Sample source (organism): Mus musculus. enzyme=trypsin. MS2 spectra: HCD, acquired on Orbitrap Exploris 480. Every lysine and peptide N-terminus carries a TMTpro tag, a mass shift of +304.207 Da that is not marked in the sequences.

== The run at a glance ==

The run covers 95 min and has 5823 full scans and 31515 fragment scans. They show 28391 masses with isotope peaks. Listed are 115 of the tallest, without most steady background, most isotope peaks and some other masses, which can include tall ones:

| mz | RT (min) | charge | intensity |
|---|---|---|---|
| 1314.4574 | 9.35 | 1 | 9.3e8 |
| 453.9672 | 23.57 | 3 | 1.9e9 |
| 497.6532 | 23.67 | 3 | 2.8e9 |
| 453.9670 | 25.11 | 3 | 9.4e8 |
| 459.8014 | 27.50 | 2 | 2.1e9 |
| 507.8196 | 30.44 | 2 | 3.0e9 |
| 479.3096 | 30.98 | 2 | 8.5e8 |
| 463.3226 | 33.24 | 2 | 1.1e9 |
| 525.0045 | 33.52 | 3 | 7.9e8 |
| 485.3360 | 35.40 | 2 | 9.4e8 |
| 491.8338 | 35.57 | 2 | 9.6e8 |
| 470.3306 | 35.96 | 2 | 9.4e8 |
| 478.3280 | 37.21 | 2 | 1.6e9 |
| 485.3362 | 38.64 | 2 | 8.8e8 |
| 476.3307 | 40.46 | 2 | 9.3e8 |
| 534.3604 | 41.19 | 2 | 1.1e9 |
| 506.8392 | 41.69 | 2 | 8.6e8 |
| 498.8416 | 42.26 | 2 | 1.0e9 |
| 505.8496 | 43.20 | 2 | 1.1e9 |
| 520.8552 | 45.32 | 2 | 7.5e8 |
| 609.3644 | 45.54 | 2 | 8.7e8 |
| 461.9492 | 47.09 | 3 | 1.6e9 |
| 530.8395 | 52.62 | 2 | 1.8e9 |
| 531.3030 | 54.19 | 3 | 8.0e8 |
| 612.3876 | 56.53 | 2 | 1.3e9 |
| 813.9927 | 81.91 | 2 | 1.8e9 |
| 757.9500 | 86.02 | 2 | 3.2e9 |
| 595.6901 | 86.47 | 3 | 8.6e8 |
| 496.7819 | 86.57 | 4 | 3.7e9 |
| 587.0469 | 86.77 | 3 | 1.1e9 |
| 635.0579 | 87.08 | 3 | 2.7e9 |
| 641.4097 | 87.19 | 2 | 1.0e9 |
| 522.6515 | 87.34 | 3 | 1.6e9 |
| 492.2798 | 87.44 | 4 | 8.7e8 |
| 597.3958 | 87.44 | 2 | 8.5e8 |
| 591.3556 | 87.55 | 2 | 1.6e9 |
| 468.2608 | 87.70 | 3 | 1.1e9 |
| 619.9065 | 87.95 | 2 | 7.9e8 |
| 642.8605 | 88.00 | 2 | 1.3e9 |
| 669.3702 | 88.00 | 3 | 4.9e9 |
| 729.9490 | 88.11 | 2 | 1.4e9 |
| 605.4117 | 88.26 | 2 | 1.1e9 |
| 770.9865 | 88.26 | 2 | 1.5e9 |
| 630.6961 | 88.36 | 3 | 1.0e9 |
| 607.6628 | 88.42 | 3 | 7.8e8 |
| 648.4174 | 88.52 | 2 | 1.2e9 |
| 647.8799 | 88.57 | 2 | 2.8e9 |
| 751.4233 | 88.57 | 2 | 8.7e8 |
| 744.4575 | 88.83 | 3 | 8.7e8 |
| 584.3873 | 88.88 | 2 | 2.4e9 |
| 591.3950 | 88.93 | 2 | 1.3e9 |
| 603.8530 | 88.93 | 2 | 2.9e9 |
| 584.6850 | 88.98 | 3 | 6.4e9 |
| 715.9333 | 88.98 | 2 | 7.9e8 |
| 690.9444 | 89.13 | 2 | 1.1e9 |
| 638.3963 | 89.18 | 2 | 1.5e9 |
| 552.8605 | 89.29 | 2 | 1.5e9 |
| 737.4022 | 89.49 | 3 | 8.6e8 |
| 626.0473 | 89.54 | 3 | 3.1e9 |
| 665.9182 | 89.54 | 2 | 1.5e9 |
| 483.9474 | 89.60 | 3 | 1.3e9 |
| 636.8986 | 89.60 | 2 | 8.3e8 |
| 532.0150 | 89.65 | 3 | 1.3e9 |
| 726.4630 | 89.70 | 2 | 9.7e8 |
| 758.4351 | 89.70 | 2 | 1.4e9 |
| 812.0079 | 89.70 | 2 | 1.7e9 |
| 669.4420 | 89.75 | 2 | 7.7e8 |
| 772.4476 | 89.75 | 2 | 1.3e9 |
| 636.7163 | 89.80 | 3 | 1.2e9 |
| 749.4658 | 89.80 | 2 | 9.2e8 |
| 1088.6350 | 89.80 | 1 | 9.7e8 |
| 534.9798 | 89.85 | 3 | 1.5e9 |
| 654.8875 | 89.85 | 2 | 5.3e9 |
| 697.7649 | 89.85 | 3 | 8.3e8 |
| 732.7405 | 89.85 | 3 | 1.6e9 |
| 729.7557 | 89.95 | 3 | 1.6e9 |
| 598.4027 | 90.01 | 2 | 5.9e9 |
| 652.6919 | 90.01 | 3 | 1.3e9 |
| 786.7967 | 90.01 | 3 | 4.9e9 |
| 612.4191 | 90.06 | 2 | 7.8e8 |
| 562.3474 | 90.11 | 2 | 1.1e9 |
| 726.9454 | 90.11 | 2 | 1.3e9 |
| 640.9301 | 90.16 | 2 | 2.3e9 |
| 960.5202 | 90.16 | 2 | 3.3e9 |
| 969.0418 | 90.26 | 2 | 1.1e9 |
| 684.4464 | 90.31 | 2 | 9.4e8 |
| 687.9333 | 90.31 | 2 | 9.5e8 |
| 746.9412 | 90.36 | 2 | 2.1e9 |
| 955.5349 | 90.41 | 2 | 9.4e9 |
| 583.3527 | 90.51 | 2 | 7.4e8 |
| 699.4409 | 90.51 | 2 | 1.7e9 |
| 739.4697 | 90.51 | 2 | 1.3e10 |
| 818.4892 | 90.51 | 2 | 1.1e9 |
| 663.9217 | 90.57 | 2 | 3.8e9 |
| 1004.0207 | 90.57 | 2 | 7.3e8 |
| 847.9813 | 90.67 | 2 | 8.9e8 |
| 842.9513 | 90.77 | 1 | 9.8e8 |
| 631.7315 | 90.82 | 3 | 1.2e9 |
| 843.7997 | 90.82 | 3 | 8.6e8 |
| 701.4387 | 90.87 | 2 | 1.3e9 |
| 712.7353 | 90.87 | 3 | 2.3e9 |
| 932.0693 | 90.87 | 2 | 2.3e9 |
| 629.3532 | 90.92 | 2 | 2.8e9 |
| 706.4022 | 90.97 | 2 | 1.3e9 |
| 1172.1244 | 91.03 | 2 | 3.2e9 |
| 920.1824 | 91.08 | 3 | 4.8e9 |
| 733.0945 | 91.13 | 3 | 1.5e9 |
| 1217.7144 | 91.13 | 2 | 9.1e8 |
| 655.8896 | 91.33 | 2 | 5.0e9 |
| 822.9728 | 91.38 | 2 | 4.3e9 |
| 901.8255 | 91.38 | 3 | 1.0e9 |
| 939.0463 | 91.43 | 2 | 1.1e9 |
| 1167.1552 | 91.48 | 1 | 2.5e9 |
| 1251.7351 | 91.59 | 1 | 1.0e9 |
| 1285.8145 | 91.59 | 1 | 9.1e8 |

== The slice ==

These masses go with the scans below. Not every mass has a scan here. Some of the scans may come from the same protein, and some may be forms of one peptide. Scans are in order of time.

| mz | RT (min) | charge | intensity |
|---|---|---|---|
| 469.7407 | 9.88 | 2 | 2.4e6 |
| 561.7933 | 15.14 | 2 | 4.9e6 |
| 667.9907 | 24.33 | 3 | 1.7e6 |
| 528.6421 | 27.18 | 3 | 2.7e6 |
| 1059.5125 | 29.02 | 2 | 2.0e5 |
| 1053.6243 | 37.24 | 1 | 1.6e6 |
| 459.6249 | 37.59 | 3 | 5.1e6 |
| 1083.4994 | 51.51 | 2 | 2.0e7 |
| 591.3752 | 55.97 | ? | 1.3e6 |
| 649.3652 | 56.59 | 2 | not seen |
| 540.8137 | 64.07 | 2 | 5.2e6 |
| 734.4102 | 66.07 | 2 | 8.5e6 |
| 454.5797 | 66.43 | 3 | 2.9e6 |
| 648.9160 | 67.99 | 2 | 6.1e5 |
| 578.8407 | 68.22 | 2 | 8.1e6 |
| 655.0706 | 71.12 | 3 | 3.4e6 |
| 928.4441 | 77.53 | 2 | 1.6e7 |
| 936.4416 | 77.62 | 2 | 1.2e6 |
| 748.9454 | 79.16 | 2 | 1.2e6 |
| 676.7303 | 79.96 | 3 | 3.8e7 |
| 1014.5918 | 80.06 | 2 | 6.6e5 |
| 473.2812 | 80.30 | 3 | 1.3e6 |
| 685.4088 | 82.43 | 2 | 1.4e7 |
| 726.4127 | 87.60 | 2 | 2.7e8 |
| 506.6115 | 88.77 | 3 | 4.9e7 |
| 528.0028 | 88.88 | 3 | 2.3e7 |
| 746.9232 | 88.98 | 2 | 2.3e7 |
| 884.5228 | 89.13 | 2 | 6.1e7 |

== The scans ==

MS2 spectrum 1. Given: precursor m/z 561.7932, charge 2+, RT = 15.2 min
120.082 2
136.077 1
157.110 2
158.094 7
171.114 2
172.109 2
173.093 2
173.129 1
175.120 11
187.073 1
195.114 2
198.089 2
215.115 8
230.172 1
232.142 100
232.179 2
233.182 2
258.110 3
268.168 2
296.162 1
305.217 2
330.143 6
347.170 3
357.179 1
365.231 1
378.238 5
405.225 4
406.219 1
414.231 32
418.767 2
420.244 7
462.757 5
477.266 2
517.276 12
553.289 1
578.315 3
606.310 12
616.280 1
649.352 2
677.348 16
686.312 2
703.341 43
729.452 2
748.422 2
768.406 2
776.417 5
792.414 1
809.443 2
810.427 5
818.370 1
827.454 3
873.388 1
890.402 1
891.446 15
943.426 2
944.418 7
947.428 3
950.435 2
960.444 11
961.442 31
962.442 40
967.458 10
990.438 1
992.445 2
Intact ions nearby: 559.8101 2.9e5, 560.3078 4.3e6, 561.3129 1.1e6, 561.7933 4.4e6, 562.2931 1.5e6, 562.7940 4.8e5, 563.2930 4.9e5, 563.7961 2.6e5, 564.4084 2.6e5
Likeliest peptide: DGEAVDGR [0.99]
Peaks accounted for:
157.110 y1-H2O
158.094 y1-NH3
171.114 internal AV
175.120 y1
187.073 internal GE
215.115 y2-NH3
232.142 y2
258.110 internal GEA
305.217 intact tag
330.143 y3-NH3
347.170 y3
357.179 internal GEAV
420.244 b1
477.266 b2
517.276 y5
578.315 a3
606.310 b3
649.352 a4
677.348 b4
686.312 y7-NH3
703.341 y7
748.422 a5
776.417 b5
891.446 b6

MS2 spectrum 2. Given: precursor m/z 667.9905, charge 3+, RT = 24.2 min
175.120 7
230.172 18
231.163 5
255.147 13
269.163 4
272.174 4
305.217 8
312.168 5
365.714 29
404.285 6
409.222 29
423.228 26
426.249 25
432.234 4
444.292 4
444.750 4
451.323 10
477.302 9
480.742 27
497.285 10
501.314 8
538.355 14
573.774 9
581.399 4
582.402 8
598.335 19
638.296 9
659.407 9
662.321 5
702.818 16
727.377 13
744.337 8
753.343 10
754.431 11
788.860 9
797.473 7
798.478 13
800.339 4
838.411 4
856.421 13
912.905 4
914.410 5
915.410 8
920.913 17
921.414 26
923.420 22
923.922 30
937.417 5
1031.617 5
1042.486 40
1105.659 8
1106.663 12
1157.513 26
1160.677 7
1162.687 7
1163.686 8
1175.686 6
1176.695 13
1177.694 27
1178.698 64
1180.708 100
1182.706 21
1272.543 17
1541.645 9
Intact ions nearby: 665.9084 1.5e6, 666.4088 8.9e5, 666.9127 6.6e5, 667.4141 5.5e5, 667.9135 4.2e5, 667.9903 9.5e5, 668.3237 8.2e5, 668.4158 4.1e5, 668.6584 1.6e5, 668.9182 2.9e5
Likeliest peptide: RGPDDDGEEETAPGPR [0.99]
Peaks accounted for:
175.120 y1
231.163 b1++
255.147 y2-NH3
272.174 y2
305.217 intact tag
312.168 y3-NH3
365.714 b4++
409.222 y4-NH3
423.228 b5++
426.249 y4
480.742 b6++
497.285 y5
501.314 b2-NH3
573.774 b8++
598.335 y6
638.296 b9++
662.321 p-NH3+++
702.818 b10++
727.377 y7
744.337 b11-H2O++
753.343 b11++
788.860 b12++
838.411 y8-H2O
856.421 y8
1042.486 y10
1157.513 y11
1272.543 y12
1541.645 y15

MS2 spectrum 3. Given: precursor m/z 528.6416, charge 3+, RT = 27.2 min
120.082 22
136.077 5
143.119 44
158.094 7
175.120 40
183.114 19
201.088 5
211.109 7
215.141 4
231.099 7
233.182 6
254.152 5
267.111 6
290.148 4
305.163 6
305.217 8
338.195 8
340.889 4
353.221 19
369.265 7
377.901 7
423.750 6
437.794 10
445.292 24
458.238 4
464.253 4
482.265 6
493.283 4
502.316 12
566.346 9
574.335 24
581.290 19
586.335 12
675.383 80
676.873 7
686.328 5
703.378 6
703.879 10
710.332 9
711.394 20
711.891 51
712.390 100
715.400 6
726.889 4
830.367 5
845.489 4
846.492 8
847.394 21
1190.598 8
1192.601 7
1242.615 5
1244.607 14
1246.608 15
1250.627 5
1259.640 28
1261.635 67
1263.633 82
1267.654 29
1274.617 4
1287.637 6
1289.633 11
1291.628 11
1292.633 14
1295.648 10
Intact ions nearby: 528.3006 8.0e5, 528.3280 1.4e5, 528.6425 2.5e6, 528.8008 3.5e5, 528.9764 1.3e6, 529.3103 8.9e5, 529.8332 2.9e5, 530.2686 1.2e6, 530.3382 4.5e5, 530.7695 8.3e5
Likeliest peptide: KHEQMFR [0.99]
Peaks accounted for:
120.082 immonium F
158.094 y1-NH3
175.120 y1
305.163 y2-NH3
305.217 intact tag
369.265 b1++
437.794 b2++
502.316 b3++
566.346 b4++
581.290 y4
710.332 y5
830.367 y6-NH3
847.394 y6

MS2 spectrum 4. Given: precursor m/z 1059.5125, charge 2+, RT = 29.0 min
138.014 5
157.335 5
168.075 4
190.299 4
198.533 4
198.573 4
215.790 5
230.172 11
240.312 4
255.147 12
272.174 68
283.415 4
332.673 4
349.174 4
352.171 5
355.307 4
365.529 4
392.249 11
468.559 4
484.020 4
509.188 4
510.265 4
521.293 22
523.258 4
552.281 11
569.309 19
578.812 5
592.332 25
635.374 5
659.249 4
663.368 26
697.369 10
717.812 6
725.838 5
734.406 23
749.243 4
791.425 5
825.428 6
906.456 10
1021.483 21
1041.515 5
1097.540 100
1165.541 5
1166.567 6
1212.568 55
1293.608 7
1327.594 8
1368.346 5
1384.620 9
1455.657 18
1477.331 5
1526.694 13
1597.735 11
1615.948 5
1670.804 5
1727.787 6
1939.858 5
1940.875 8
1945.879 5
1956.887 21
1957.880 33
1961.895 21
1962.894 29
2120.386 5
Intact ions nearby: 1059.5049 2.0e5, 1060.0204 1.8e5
Likeliest peptide: SEAAAGDDGSQQQPAEPR [0.99]
Peaks accounted for:
255.147 y2-NH3
272.174 y2
392.249 b1
521.293 b2
552.281 y5-NH3
569.309 y5
592.332 b3
635.374 a4
663.368 b4
697.369 y6
734.406 b5
791.425 b6
825.428 y7
906.456 b7
1021.483 b8
1097.540 y10
1165.541 b10
1212.568 y11
1293.608 b11
1327.594 y12
1384.620 y13
1455.657 y14
1526.694 y15
1597.735 y16

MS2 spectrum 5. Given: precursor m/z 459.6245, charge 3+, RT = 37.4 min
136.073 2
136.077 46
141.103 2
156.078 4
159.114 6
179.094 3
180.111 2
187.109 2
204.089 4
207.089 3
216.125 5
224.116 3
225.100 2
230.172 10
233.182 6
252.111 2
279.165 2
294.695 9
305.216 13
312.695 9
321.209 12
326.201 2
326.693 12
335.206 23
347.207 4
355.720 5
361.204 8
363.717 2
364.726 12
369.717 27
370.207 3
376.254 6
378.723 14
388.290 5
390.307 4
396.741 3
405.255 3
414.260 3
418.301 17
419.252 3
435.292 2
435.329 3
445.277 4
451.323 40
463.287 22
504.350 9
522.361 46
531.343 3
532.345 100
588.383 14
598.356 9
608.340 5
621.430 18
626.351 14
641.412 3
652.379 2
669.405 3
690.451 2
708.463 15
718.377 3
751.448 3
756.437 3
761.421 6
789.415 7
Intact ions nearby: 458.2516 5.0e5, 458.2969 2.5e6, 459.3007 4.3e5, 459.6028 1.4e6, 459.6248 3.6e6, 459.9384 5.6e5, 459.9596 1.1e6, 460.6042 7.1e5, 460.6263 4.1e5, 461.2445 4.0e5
Likeliest peptide: LNHSVAK [0.99]
Peaks accounted for:
159.114 internal SV-CO
187.109 internal SV
207.089 internal HS-H2O
224.116 internal NH-CO
225.100 internal HS
252.111 internal NH
305.216 intact tag
326.201 b3-H2O++
326.693 b3-NH3++
335.206 b3++
369.717 b4-H2O++
370.207 b4-NH3++
378.723 b4++
390.307 a1
414.260 y5-H2O++
418.301 b1
419.252 b5-H2O++
451.323 y1
504.350 a2
522.361 y2
532.345 b2
621.430 y3
641.412 a3
652.379 b3-NH3
669.405 b3
690.451 y4-H2O
708.463 y4
756.437 b4

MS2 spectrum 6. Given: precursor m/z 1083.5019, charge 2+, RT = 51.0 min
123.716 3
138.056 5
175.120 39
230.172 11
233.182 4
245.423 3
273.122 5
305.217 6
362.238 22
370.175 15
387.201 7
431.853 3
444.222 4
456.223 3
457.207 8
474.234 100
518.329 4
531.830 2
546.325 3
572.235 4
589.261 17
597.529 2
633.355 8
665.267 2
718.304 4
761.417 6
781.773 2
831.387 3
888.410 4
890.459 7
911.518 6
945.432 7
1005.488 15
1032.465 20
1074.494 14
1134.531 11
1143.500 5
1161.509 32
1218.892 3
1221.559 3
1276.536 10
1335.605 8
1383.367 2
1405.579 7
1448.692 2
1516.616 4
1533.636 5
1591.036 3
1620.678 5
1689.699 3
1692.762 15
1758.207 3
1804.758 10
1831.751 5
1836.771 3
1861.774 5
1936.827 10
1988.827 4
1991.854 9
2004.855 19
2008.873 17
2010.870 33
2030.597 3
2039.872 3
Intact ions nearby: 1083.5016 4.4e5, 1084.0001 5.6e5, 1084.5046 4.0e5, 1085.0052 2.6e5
Likeliest peptide: GPSSQEDESGGLEDSPDR [0.99]
Peaks accounted for:
175.120 y1
273.122 y2-NH3
305.217 intact tag
362.238 b1
370.175 y3-NH3
387.201 y3
456.223 y4-H2O
457.207 y4-NH3
474.234 y4
518.329 a3
546.325 b3
572.235 y5-NH3
589.261 y5
633.355 b4
718.304 y6
761.417 b5
831.387 y7
888.410 y8
890.459 b6
945.432 y9
1005.488 b7
1032.465 y10
1074.494 p-H2O++
1134.531 b8
1143.500 y11-H2O
1161.509 y11
1221.559 b9
1276.536 y12
1335.605 b11
1405.579 y13
1448.692 b12
1516.616 y14-NH3
1533.636 y14
1620.678 y15
1689.699 y16-H2O
1692.762 b14
1804.758 y17

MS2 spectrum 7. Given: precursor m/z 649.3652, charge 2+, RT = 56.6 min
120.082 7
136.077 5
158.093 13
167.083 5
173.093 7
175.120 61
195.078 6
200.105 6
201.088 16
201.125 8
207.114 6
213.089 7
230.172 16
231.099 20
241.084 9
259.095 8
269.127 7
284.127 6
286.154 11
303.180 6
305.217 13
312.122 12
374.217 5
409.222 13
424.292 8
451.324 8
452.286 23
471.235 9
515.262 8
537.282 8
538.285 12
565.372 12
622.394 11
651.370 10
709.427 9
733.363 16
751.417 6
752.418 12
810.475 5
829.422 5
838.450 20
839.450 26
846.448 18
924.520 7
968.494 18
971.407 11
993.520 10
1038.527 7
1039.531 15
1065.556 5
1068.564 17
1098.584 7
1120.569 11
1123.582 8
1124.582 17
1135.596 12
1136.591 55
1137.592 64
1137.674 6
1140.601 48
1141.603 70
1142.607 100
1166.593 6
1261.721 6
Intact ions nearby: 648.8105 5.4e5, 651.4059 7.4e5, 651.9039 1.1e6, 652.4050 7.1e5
Likeliest peptide: FLGSTNAQR [0.99]
Peaks accounted for:
120.082 immonium F
158.093 y1-NH3
175.120 y1
286.154 y2-NH3
303.180 y2
305.217 intact tag
374.217 y3
424.292 a1
452.286 b1
471.235 y4-NH3
565.372 b2
622.394 b3
709.427 b4
733.363 y7
810.475 b5
829.422 y8-NH3
846.448 y8
924.520 b6

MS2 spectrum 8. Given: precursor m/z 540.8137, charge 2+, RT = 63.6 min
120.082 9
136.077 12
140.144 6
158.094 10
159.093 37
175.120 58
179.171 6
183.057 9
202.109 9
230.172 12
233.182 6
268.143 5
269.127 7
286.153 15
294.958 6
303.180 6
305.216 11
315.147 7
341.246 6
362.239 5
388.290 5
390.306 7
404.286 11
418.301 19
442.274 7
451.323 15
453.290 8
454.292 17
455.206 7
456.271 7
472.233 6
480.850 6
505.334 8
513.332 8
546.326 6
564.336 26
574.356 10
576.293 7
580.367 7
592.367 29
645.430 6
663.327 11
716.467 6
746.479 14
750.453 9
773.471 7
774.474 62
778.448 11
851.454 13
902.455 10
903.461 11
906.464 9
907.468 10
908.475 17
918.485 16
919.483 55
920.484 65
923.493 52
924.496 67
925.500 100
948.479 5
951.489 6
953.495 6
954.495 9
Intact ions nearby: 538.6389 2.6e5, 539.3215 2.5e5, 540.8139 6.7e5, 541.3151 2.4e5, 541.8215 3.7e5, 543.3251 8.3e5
Likeliest peptide: LSSGAWR [0.80] / none of these [0.20]
Peaks accounted for:
158.094 y1-NH3
159.093 immonium W
175.120 y1
305.216 intact tag
390.306 a1
418.301 b1
472.233 y4-NH3
505.334 b2
574.356 b3-H2O
576.293 y5
592.367 b3
663.327 y6

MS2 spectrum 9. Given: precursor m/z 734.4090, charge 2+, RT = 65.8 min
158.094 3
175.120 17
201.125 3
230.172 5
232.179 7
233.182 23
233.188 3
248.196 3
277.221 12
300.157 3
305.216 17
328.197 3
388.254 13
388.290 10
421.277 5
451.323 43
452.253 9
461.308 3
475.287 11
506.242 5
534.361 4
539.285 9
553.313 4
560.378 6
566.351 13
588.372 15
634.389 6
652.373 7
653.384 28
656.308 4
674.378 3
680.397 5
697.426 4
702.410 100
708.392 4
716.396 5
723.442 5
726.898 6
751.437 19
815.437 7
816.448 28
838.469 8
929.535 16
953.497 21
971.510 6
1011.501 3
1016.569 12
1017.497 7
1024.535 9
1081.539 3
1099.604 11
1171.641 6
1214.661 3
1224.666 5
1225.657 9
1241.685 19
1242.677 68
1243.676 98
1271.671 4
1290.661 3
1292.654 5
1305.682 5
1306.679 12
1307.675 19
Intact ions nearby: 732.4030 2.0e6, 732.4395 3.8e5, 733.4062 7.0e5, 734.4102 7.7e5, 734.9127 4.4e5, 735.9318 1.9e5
Likeliest peptide: M(ox)SIYSDK [0.99]
Peaks accounted for:
305.216 intact tag
451.323 y1
452.253 b1
475.287 b2-CH4SO
539.285 b2
566.351 y2
588.372 b3-CH4SO
652.373 b3
653.384 y3
702.410 p-CH4SO++
751.437 b4-CH4SO
815.437 b4
816.448 y4
838.469 b5-CH4SO
929.535 y5
953.497 b6-CH4SO
1016.569 y6
1017.497 b6

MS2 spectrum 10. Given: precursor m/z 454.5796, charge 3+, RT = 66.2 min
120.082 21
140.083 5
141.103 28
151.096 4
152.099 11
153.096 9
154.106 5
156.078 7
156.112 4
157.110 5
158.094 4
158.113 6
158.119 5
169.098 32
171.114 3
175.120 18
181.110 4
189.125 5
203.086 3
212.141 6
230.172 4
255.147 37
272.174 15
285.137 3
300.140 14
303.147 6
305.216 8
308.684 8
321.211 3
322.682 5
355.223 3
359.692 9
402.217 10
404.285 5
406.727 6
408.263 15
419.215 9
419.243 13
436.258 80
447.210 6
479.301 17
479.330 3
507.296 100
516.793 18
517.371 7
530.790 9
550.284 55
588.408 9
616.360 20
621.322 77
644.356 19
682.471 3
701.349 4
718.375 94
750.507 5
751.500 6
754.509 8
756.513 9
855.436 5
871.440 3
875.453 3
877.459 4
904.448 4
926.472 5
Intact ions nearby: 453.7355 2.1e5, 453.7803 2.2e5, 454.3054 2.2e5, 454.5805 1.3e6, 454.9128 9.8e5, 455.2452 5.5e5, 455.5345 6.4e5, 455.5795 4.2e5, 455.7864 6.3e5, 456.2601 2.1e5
Likeliest peptide: MAHPAMFPR [0.99]
Peaks accounted for:
120.082 immonium F
141.103 internal PA-CO
157.110 y1-H2O
158.094 y1-NH3
169.098 internal PA
175.120 y1
203.086 internal AM
255.147 y2-NH3
272.174 y2
300.140 internal PAM
305.216 intact tag
322.682 b3++
359.692 y6++
402.217 y3-NH3
406.727 b5++
408.263 a1
419.243 y3
436.258 b1
447.210 internal PAMF
479.301 a2
507.296 b2
550.284 y4
616.360 a3
621.322 y5
644.356 b3
701.349 y6-NH3
718.375 y6
855.436 y7
926.472 y8

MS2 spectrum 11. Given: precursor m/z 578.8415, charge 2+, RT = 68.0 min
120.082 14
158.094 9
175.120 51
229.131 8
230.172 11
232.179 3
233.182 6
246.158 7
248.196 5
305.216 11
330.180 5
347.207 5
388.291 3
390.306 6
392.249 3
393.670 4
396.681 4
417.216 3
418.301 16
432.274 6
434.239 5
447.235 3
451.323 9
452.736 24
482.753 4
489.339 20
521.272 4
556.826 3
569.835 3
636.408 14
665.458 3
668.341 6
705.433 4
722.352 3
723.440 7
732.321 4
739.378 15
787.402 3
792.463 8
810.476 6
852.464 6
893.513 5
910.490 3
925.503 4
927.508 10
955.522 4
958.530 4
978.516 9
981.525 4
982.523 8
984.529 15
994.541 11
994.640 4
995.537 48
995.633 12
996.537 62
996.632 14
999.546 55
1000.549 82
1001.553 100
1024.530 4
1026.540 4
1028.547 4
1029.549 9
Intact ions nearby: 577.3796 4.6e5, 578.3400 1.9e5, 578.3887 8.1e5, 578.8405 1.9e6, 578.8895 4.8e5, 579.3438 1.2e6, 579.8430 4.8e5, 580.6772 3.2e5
Likeliest peptide: LAFSSTAR [0.99]
Peaks accounted for:
120.082 immonium F
158.094 y1-NH3
175.120 y1
229.131 y2-NH3
246.158 y2
305.216 intact tag
330.180 y3-NH3
347.207 y3
390.306 a1
417.216 y4-NH3
418.301 b1
434.239 y4
489.339 b2
521.272 y5
569.835 p-H2O++
636.408 b3
668.341 y6
705.433 b4-H2O
722.352 y7-NH3
723.440 b4
739.378 y7
792.463 b5-H2O
810.476 b5
893.513 b6-H2O

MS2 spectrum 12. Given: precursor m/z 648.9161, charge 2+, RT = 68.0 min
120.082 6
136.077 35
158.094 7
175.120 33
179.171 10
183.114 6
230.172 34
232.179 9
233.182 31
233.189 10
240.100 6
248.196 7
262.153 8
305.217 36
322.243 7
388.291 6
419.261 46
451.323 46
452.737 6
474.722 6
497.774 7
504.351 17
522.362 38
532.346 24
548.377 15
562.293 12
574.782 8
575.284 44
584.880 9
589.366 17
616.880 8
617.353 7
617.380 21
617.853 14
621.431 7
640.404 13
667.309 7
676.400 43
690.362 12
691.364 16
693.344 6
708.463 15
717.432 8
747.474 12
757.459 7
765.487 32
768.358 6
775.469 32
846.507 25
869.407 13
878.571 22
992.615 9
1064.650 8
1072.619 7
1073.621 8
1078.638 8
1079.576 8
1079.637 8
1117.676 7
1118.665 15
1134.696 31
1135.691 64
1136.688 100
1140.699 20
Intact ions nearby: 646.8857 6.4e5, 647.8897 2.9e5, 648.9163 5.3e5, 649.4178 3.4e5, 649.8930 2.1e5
Likeliest peptide: NLGSVAK [0.99]
Peaks accounted for:
305.217 intact tag
419.261 b1
451.323 y1
504.351 a2
522.362 y2
532.346 b2
589.366 b3
621.431 y3
640.404 p-NH3++
676.400 b4
708.463 y4
747.474 y5-H2O
757.459 b5-H2O
765.487 y5
775.469 b5
846.507 b6
878.571 y6

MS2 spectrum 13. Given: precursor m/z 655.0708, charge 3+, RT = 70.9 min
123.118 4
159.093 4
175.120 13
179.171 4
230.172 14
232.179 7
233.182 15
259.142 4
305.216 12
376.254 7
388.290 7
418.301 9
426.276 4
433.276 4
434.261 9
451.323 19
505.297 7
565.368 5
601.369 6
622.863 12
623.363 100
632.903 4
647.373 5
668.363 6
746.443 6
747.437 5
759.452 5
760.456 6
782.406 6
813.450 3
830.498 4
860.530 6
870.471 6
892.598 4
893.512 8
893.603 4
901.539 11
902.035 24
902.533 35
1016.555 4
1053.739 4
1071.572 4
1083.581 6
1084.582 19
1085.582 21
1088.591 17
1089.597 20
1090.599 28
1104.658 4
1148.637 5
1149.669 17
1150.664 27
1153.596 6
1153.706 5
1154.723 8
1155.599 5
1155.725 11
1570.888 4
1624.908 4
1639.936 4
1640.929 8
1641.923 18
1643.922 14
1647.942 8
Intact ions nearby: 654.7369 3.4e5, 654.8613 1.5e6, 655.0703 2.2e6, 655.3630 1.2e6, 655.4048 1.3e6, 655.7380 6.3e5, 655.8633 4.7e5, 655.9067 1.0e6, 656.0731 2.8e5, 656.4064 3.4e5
Likeliest peptide: EAYNQGLKK [0.90]
Peaks accounted for:
305.216 intact tag
434.261 b1
451.323 y1
505.297 b2
668.363 b3
782.406 b4
1053.739 y4

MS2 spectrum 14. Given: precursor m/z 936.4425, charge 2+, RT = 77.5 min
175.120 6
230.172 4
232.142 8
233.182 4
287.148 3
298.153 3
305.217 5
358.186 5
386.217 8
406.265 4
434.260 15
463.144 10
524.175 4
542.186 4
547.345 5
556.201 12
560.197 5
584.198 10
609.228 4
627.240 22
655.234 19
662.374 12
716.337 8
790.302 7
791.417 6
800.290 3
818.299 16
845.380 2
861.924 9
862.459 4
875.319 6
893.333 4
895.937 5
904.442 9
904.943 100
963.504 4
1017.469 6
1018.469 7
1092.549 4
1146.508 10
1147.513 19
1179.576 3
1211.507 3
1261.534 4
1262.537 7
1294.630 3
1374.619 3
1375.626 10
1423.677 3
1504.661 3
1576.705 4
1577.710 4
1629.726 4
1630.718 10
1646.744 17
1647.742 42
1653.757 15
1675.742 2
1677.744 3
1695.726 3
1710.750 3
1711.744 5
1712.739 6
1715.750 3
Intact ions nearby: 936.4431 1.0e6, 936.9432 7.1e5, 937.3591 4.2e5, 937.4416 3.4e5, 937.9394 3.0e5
Likeliest peptide: ELDEATESNEAM(ox)GR [0.90]
Peaks accounted for:
175.120 y1
232.142 y2
305.217 intact tag
386.217 y4-CH4SO
406.265 a1
434.260 b1
547.345 b2
662.374 b3
716.337 y7-CH4SO
791.417 b4
845.380 y8-CH4SO
862.459 b5
904.442 p-CH4SO++
963.504 b6
1017.469 y10-CH4SO
1092.549 b7
1146.508 y11-CH4SO
1179.576 b8
1261.534 y12-CH4SO
1374.619 y13-CH4SO

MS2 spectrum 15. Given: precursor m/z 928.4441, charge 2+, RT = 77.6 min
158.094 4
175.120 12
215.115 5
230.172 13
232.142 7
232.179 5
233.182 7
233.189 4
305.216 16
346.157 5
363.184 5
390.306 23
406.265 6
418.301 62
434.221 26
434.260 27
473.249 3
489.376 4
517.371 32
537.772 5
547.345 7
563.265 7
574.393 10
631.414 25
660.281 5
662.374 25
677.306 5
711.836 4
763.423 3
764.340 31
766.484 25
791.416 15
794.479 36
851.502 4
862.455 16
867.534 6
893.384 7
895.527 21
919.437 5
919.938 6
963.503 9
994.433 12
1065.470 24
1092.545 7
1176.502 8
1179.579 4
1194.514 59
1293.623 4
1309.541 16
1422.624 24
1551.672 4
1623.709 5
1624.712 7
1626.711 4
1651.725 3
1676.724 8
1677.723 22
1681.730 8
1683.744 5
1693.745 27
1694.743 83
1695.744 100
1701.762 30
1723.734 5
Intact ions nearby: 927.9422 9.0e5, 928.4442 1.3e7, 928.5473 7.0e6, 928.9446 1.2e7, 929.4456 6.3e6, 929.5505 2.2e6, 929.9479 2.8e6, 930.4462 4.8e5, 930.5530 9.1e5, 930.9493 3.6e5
Compared with scan 14, the neutral mass is about 16.00 Da lighter. Shared peaks include that scan's b3, b4, b5, b6, b7, b8, y1 and y2.
Likeliest peptide: ELDEATESNEAMGR [0.99]
Peaks accounted for:
158.094 y1-NH3
175.120 y1
215.115 y2-NH3
232.142 y2
305.216 intact tag
346.157 y3-NH3
363.184 y3
406.265 a1
434.221 y4
434.260 b1
547.345 b2
563.265 y5
660.281 y6-NH3
662.374 b3
677.306 y6
763.423 a4
764.340 y7
791.416 b4
862.455 b5
893.384 y8
919.437 p-H2O++
919.938 p-NH3++
963.503 b6
994.433 y9
1065.470 y10
1092.545 b7
1176.502 y11-H2O
1179.579 b8
1194.514 y11
1293.623 b9
1309.541 y12
1422.624 y13

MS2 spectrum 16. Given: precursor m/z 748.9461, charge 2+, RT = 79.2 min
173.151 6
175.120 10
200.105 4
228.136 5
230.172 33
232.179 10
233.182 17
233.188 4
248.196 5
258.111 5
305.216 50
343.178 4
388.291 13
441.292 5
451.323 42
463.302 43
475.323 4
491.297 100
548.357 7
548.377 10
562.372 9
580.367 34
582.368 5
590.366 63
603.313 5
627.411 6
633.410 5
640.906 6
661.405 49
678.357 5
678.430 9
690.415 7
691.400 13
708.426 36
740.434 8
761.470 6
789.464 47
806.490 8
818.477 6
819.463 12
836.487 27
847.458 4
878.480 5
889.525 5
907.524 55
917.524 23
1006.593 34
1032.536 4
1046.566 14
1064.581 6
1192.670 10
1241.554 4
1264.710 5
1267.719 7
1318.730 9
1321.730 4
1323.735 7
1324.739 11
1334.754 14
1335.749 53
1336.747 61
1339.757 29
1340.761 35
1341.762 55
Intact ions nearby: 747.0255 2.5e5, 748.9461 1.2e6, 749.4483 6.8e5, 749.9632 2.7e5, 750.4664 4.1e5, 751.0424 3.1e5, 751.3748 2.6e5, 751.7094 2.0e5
Likeliest peptide: WVAQQEK [0.99]
Peaks accounted for:
200.105 internal AQ
258.111 internal QE
305.216 intact tag
451.323 y1
463.302 a1
491.297 b1
562.372 a2
580.367 y2
590.366 b2
633.410 a3
661.405 b3
690.415 y3-H2O
691.400 y3-NH3
708.426 y3
740.434 p-NH3++
761.470 a4
789.464 b4
818.477 y4-H2O
819.463 y4-NH3
836.487 y4
889.525 a5
907.524 y5
917.524 b5
1006.593 y6
1046.566 b6

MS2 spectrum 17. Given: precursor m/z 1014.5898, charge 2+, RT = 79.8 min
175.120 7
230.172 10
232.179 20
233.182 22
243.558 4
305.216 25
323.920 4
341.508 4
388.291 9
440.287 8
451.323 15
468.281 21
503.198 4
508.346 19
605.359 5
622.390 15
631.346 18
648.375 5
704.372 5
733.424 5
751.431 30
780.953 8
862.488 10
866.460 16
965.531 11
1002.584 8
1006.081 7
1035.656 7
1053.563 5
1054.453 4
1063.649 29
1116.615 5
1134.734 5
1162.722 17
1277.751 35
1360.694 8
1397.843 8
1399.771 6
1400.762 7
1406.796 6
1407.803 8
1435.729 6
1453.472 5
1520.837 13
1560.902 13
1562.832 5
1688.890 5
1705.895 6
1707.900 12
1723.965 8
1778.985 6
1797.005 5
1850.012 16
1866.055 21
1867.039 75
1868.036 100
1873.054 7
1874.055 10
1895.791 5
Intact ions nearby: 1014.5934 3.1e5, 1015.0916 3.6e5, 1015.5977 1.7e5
Likeliest peptide: YYKVDENGK [0.99]
Peaks accounted for:
305.216 intact tag
440.287 a1
451.323 y1
468.281 b1
508.346 y2
605.359 y3-NH3
622.390 y3
631.346 b2
733.424 y4-H2O
751.431 y4
780.953 y8++
866.460 y5
965.531 y6
1006.081 p-NH3++
1035.656 a3
1063.649 b3
1134.734 a4
1162.722 b4
1277.751 b5
1397.843 y7
1406.796 b6
1407.803 b6 iso1
1520.837 b7
1560.902 y8

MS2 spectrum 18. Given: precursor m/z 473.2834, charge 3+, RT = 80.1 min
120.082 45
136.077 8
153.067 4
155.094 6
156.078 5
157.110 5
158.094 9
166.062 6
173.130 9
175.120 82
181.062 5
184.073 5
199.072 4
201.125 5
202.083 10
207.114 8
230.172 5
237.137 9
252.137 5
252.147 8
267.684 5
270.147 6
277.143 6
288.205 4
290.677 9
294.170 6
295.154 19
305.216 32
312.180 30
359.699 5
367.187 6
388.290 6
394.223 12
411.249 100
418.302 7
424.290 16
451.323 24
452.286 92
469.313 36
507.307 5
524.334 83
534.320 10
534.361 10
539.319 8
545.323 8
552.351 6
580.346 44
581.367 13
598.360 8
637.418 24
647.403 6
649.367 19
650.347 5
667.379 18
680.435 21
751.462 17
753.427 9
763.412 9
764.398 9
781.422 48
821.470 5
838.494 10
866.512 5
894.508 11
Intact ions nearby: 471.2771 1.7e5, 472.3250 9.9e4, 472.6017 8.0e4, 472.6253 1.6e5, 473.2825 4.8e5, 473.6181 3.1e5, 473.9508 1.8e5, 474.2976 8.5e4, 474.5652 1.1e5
Likeliest peptide: FQSNLIVHR [0.99]
Peaks accounted for:
120.082 immonium F
157.110 y1-H2O
158.094 y1-NH3
175.120 y1
184.073 internal SN-H2O
202.083 internal SN
237.137 internal VH
294.170 y2-H2O
295.154 y2-NH3
305.216 intact tag
312.180 y2
394.223 y3-NH3
411.249 y3
424.290 a1
452.286 b1
507.307 y4-NH3
524.334 y4
552.351 a2
580.346 b2
637.418 y5
649.367 b3-H2O
650.347 b3-NH3
667.379 b3
751.462 y6
753.427 a4
763.412 b4-H2O
764.398 b4-NH3
781.422 b4
821.470 y7-NH3
838.494 y7
866.512 a5
894.508 b5

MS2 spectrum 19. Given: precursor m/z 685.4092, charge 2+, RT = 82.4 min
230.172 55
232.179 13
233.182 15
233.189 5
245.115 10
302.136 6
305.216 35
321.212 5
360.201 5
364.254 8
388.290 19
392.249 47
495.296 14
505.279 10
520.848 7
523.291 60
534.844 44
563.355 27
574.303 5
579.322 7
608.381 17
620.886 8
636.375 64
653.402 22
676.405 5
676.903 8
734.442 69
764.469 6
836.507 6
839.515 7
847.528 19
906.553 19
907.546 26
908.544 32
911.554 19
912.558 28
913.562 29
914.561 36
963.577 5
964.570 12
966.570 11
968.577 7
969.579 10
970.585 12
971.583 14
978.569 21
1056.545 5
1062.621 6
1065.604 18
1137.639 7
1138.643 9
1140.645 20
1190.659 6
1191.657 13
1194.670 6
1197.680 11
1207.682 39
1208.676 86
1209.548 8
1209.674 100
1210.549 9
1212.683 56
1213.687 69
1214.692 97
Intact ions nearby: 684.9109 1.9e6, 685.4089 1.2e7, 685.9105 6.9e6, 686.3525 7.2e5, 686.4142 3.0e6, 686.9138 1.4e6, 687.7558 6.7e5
Likeliest peptide: SMLKGPE [0.90]
Peaks accounted for:
245.115 y2
302.136 y3
305.216 intact tag
364.254 a1
392.249 b1
495.296 a2
505.279 b2-H2O
523.291 b2
534.844 b4++
563.355 b5++
608.381 a3
636.375 b3
676.405 p-H2O++
676.903 p-H2O++ iso1
734.442 y4
847.528 y5
978.569 y6

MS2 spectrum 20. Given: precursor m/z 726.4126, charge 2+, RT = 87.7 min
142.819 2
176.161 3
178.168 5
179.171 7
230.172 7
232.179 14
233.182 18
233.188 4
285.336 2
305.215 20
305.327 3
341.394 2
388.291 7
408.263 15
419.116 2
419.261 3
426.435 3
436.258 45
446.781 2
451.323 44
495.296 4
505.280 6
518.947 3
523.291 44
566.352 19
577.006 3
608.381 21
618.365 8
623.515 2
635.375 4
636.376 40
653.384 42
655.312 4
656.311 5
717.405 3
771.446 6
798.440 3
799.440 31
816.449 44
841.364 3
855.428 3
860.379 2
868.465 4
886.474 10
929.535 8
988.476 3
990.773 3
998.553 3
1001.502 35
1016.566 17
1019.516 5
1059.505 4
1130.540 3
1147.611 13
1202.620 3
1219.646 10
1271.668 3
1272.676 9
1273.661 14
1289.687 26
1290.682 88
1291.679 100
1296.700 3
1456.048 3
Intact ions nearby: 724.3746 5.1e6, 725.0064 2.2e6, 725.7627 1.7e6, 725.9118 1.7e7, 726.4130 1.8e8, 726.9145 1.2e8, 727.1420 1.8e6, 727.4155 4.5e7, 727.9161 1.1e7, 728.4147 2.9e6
Against scan 9, the neutral mass is about 15.99 Da lighter. The peaks in common include scan 9's y1, y2, y3, y4, y5 and y6. Moved by the same mass: that scan's b1 to 436.258, b2 to 523.291, b3 to 636.376, b4 to 799.440, b6 to 1001.502.
Likeliest peptide: MSIYSDK [0.99]
Peaks accounted for:
305.215 intact tag
408.263 a1
436.258 b1
451.323 y1
495.296 a2
505.280 b2-H2O
523.291 b2
566.352 y2
608.381 a3
618.365 b3-H2O
635.375 y3-H2O
636.376 b3
653.384 y3
717.405 p-H2O++
771.446 a4
798.440 y4-H2O
799.440 b4
816.449 y4
868.465 b5-H2O
886.474 b5
929.535 y5
998.553 y6-H2O
1001.502 b6
1016.566 y6

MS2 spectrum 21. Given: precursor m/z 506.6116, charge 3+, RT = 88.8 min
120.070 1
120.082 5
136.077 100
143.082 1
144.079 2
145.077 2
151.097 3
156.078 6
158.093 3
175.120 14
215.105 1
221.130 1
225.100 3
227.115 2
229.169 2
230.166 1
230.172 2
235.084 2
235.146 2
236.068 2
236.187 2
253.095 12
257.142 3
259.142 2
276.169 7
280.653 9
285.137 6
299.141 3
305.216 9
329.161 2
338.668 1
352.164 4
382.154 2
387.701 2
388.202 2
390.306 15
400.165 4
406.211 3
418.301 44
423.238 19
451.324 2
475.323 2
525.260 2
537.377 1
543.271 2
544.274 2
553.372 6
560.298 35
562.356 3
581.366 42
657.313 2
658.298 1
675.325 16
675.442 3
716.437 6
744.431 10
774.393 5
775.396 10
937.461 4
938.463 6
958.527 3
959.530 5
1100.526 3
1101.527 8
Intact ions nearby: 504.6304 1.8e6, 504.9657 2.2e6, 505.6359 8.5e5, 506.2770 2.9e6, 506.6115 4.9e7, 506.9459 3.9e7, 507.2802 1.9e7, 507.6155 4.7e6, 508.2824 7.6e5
Likeliest peptide: IYYVDHFTR [0.99]
Peaks accounted for:
120.082 immonium F
136.077 immonium Y
158.093 y1-NH3
175.120 y1
215.105 internal VD
225.100 internal DH-CO
253.095 internal DH
257.142 internal HF-CO
259.142 y2-NH3
276.169 y2
280.653 y4++
285.137 internal HF
305.216 intact tag
329.161 y5-H2O++
352.164 internal VDH
387.701 y6++
390.306 a1
400.165 internal DHF
406.211 y3-NH3
418.301 b1
423.238 y3
543.271 y4-NH3
553.372 a2
560.298 y4
581.366 b2
657.313 y5-H2O
658.298 y5-NH3
675.325 y5
716.437 a3
744.431 b3
774.393 y6
937.461 y7
958.527 b5
1100.526 y8

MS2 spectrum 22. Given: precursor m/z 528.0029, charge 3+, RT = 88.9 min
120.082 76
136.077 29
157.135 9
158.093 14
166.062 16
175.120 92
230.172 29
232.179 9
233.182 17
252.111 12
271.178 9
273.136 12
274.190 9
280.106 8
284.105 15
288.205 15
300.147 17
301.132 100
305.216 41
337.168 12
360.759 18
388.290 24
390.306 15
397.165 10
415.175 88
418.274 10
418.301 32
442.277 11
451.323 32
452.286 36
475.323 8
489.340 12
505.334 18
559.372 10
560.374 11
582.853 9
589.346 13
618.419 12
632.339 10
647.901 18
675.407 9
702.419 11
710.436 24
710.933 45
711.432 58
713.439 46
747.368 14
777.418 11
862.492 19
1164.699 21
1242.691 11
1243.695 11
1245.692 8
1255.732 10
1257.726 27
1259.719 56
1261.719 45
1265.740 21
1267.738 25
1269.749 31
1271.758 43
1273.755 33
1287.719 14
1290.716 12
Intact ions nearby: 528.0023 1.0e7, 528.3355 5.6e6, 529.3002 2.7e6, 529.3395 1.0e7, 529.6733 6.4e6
Likeliest peptide: LSIEDKIR [0.99]
Peaks accounted for:
158.093 y1-NH3
175.120 y1
271.178 y2-NH3
288.205 y2
305.216 intact tag
360.759 y3++
390.306 a1
418.274 y4++
418.301 b1
505.334 b2
582.853 y7++
618.419 b3
647.901 b6++
862.492 b5
1164.699 y7

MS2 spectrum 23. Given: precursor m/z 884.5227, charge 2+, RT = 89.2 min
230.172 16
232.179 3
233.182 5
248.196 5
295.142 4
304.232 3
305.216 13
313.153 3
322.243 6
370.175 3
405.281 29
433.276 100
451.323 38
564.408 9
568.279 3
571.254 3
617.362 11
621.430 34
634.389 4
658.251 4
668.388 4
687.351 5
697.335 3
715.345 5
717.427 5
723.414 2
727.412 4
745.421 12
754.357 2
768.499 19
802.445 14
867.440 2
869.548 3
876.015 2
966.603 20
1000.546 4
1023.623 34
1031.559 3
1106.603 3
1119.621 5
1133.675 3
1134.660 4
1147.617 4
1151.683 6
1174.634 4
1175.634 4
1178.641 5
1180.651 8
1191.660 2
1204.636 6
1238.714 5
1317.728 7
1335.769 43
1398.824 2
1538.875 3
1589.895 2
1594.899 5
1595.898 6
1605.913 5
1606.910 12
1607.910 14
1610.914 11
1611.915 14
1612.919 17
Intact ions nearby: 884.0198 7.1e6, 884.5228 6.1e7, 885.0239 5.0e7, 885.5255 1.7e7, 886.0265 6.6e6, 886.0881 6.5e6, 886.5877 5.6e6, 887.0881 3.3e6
Likeliest peptide: QPSQGPTFGIK [0.99]
Peaks accounted for:
295.142 internal PSQ-H2O
305.216 intact tag
313.153 internal PSQ
370.175 internal PSQG
405.281 a1
433.276 b1
451.323 y1
564.408 y2
568.279 internal PSQGPT
617.362 b3
621.430 y3
668.388 y10++
717.427 a4
727.412 b4-H2O
745.421 b4
768.499 y4
802.445 b5
869.548 y5
876.015 p-NH3++
966.603 y6
1000.546 b7
1023.623 y7
1119.621 a8
1133.675 y8-H2O
1134.660 y8-NH3
1147.617 b8
1151.683 y8
1204.636 b9
1238.714 y9
1317.728 b10
1335.769 y10

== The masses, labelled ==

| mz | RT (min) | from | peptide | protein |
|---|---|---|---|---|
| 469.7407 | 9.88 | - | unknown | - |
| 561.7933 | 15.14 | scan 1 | DGEAVDGR | Iqgap2 |
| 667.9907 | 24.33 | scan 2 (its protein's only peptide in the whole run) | RGPDDDGEEETAPGPR | Ttyh3 (rests on one peptide) |
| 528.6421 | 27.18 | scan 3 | KHEQMFR | Grin1 |
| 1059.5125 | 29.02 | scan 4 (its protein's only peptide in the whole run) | SEAAAGDDGSQQQPAEPR | Myef2 (rests on one peptide) |
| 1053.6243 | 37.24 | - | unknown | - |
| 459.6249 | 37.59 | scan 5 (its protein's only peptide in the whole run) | LNHSVAK | Snapin (rests on one peptide) |
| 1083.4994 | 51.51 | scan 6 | GPSSQEDESGGLEDSPDR | Epb41l1 |
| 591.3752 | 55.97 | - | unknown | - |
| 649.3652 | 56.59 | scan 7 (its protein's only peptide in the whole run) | FLGSTNAQR | Mfn1 (rests on one peptide) |
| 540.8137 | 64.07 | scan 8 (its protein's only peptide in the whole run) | LSSGAWR (uncertain) | Fgd2, if the peptide is right (rests on one peptide) |
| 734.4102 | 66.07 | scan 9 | M(ox)SIYSDK | Grin1 |
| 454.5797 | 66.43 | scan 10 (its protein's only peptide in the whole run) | MAHPAMFPR | Tsc22d1 (rests on one peptide) |
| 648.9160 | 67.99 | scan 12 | NLGSVAK | Iqgap2 |
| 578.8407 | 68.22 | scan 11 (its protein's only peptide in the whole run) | LAFSSTAR | Pmpca (rests on one peptide) |
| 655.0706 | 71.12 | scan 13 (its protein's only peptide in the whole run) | EAYNQGLKK | Prpf6 (rests on one peptide) |
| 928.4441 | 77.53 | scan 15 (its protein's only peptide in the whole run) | ELDEATESNEAMGR | Myh11 (rests on one peptide) |
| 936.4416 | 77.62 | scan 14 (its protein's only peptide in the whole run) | ELDEATESNEAM(ox)GR | Myh11 (rests on one peptide) |
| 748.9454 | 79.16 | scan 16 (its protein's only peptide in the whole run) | WVAQQEK | Megf8 (rests on one peptide) |
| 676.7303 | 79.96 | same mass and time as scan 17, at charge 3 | YYKVDENGK | Rps27a |
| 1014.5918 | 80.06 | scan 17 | YYKVDENGK | Rps27a |
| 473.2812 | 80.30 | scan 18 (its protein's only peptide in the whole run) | FQSNLIVHR | Bcl11b (rests on one peptide) |
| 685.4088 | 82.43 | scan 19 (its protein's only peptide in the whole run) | SMLKGPE | Rbbp9 (rests on one peptide) |
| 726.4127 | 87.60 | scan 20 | MSIYSDK | Grin1 |
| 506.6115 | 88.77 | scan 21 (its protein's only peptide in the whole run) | IYYVDHFTR | Itch (rests on one peptide) |
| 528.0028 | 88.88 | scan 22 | LSIEDKIR | Mthfd1 |
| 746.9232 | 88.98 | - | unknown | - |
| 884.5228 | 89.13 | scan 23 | QPSQGPTFGIK | Mthfd1 |

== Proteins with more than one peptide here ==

- Scans 1 and 12: 2 peptides of Ras GTPase-activating-like protein IQGAP2 (Iqgap2, Q3UQ44). These scans cover residues 1137-1143 and 1290-1297 of its 1575 residues.
- Scans 3, 9 and 20: 2 peptides of Glutamate receptor ionotropic, NMDA 1 (Grin1, P35438). These scans cover residues 37-43 and 125-131 of its 938 residues.
- Scans 22 and 23: 2 peptides of C-1-tetrahydrofolate synthase, cytoplasmic (Mthfd1, Q922D8). These scans cover residues 411-421 and 820-827 of its 935 residues.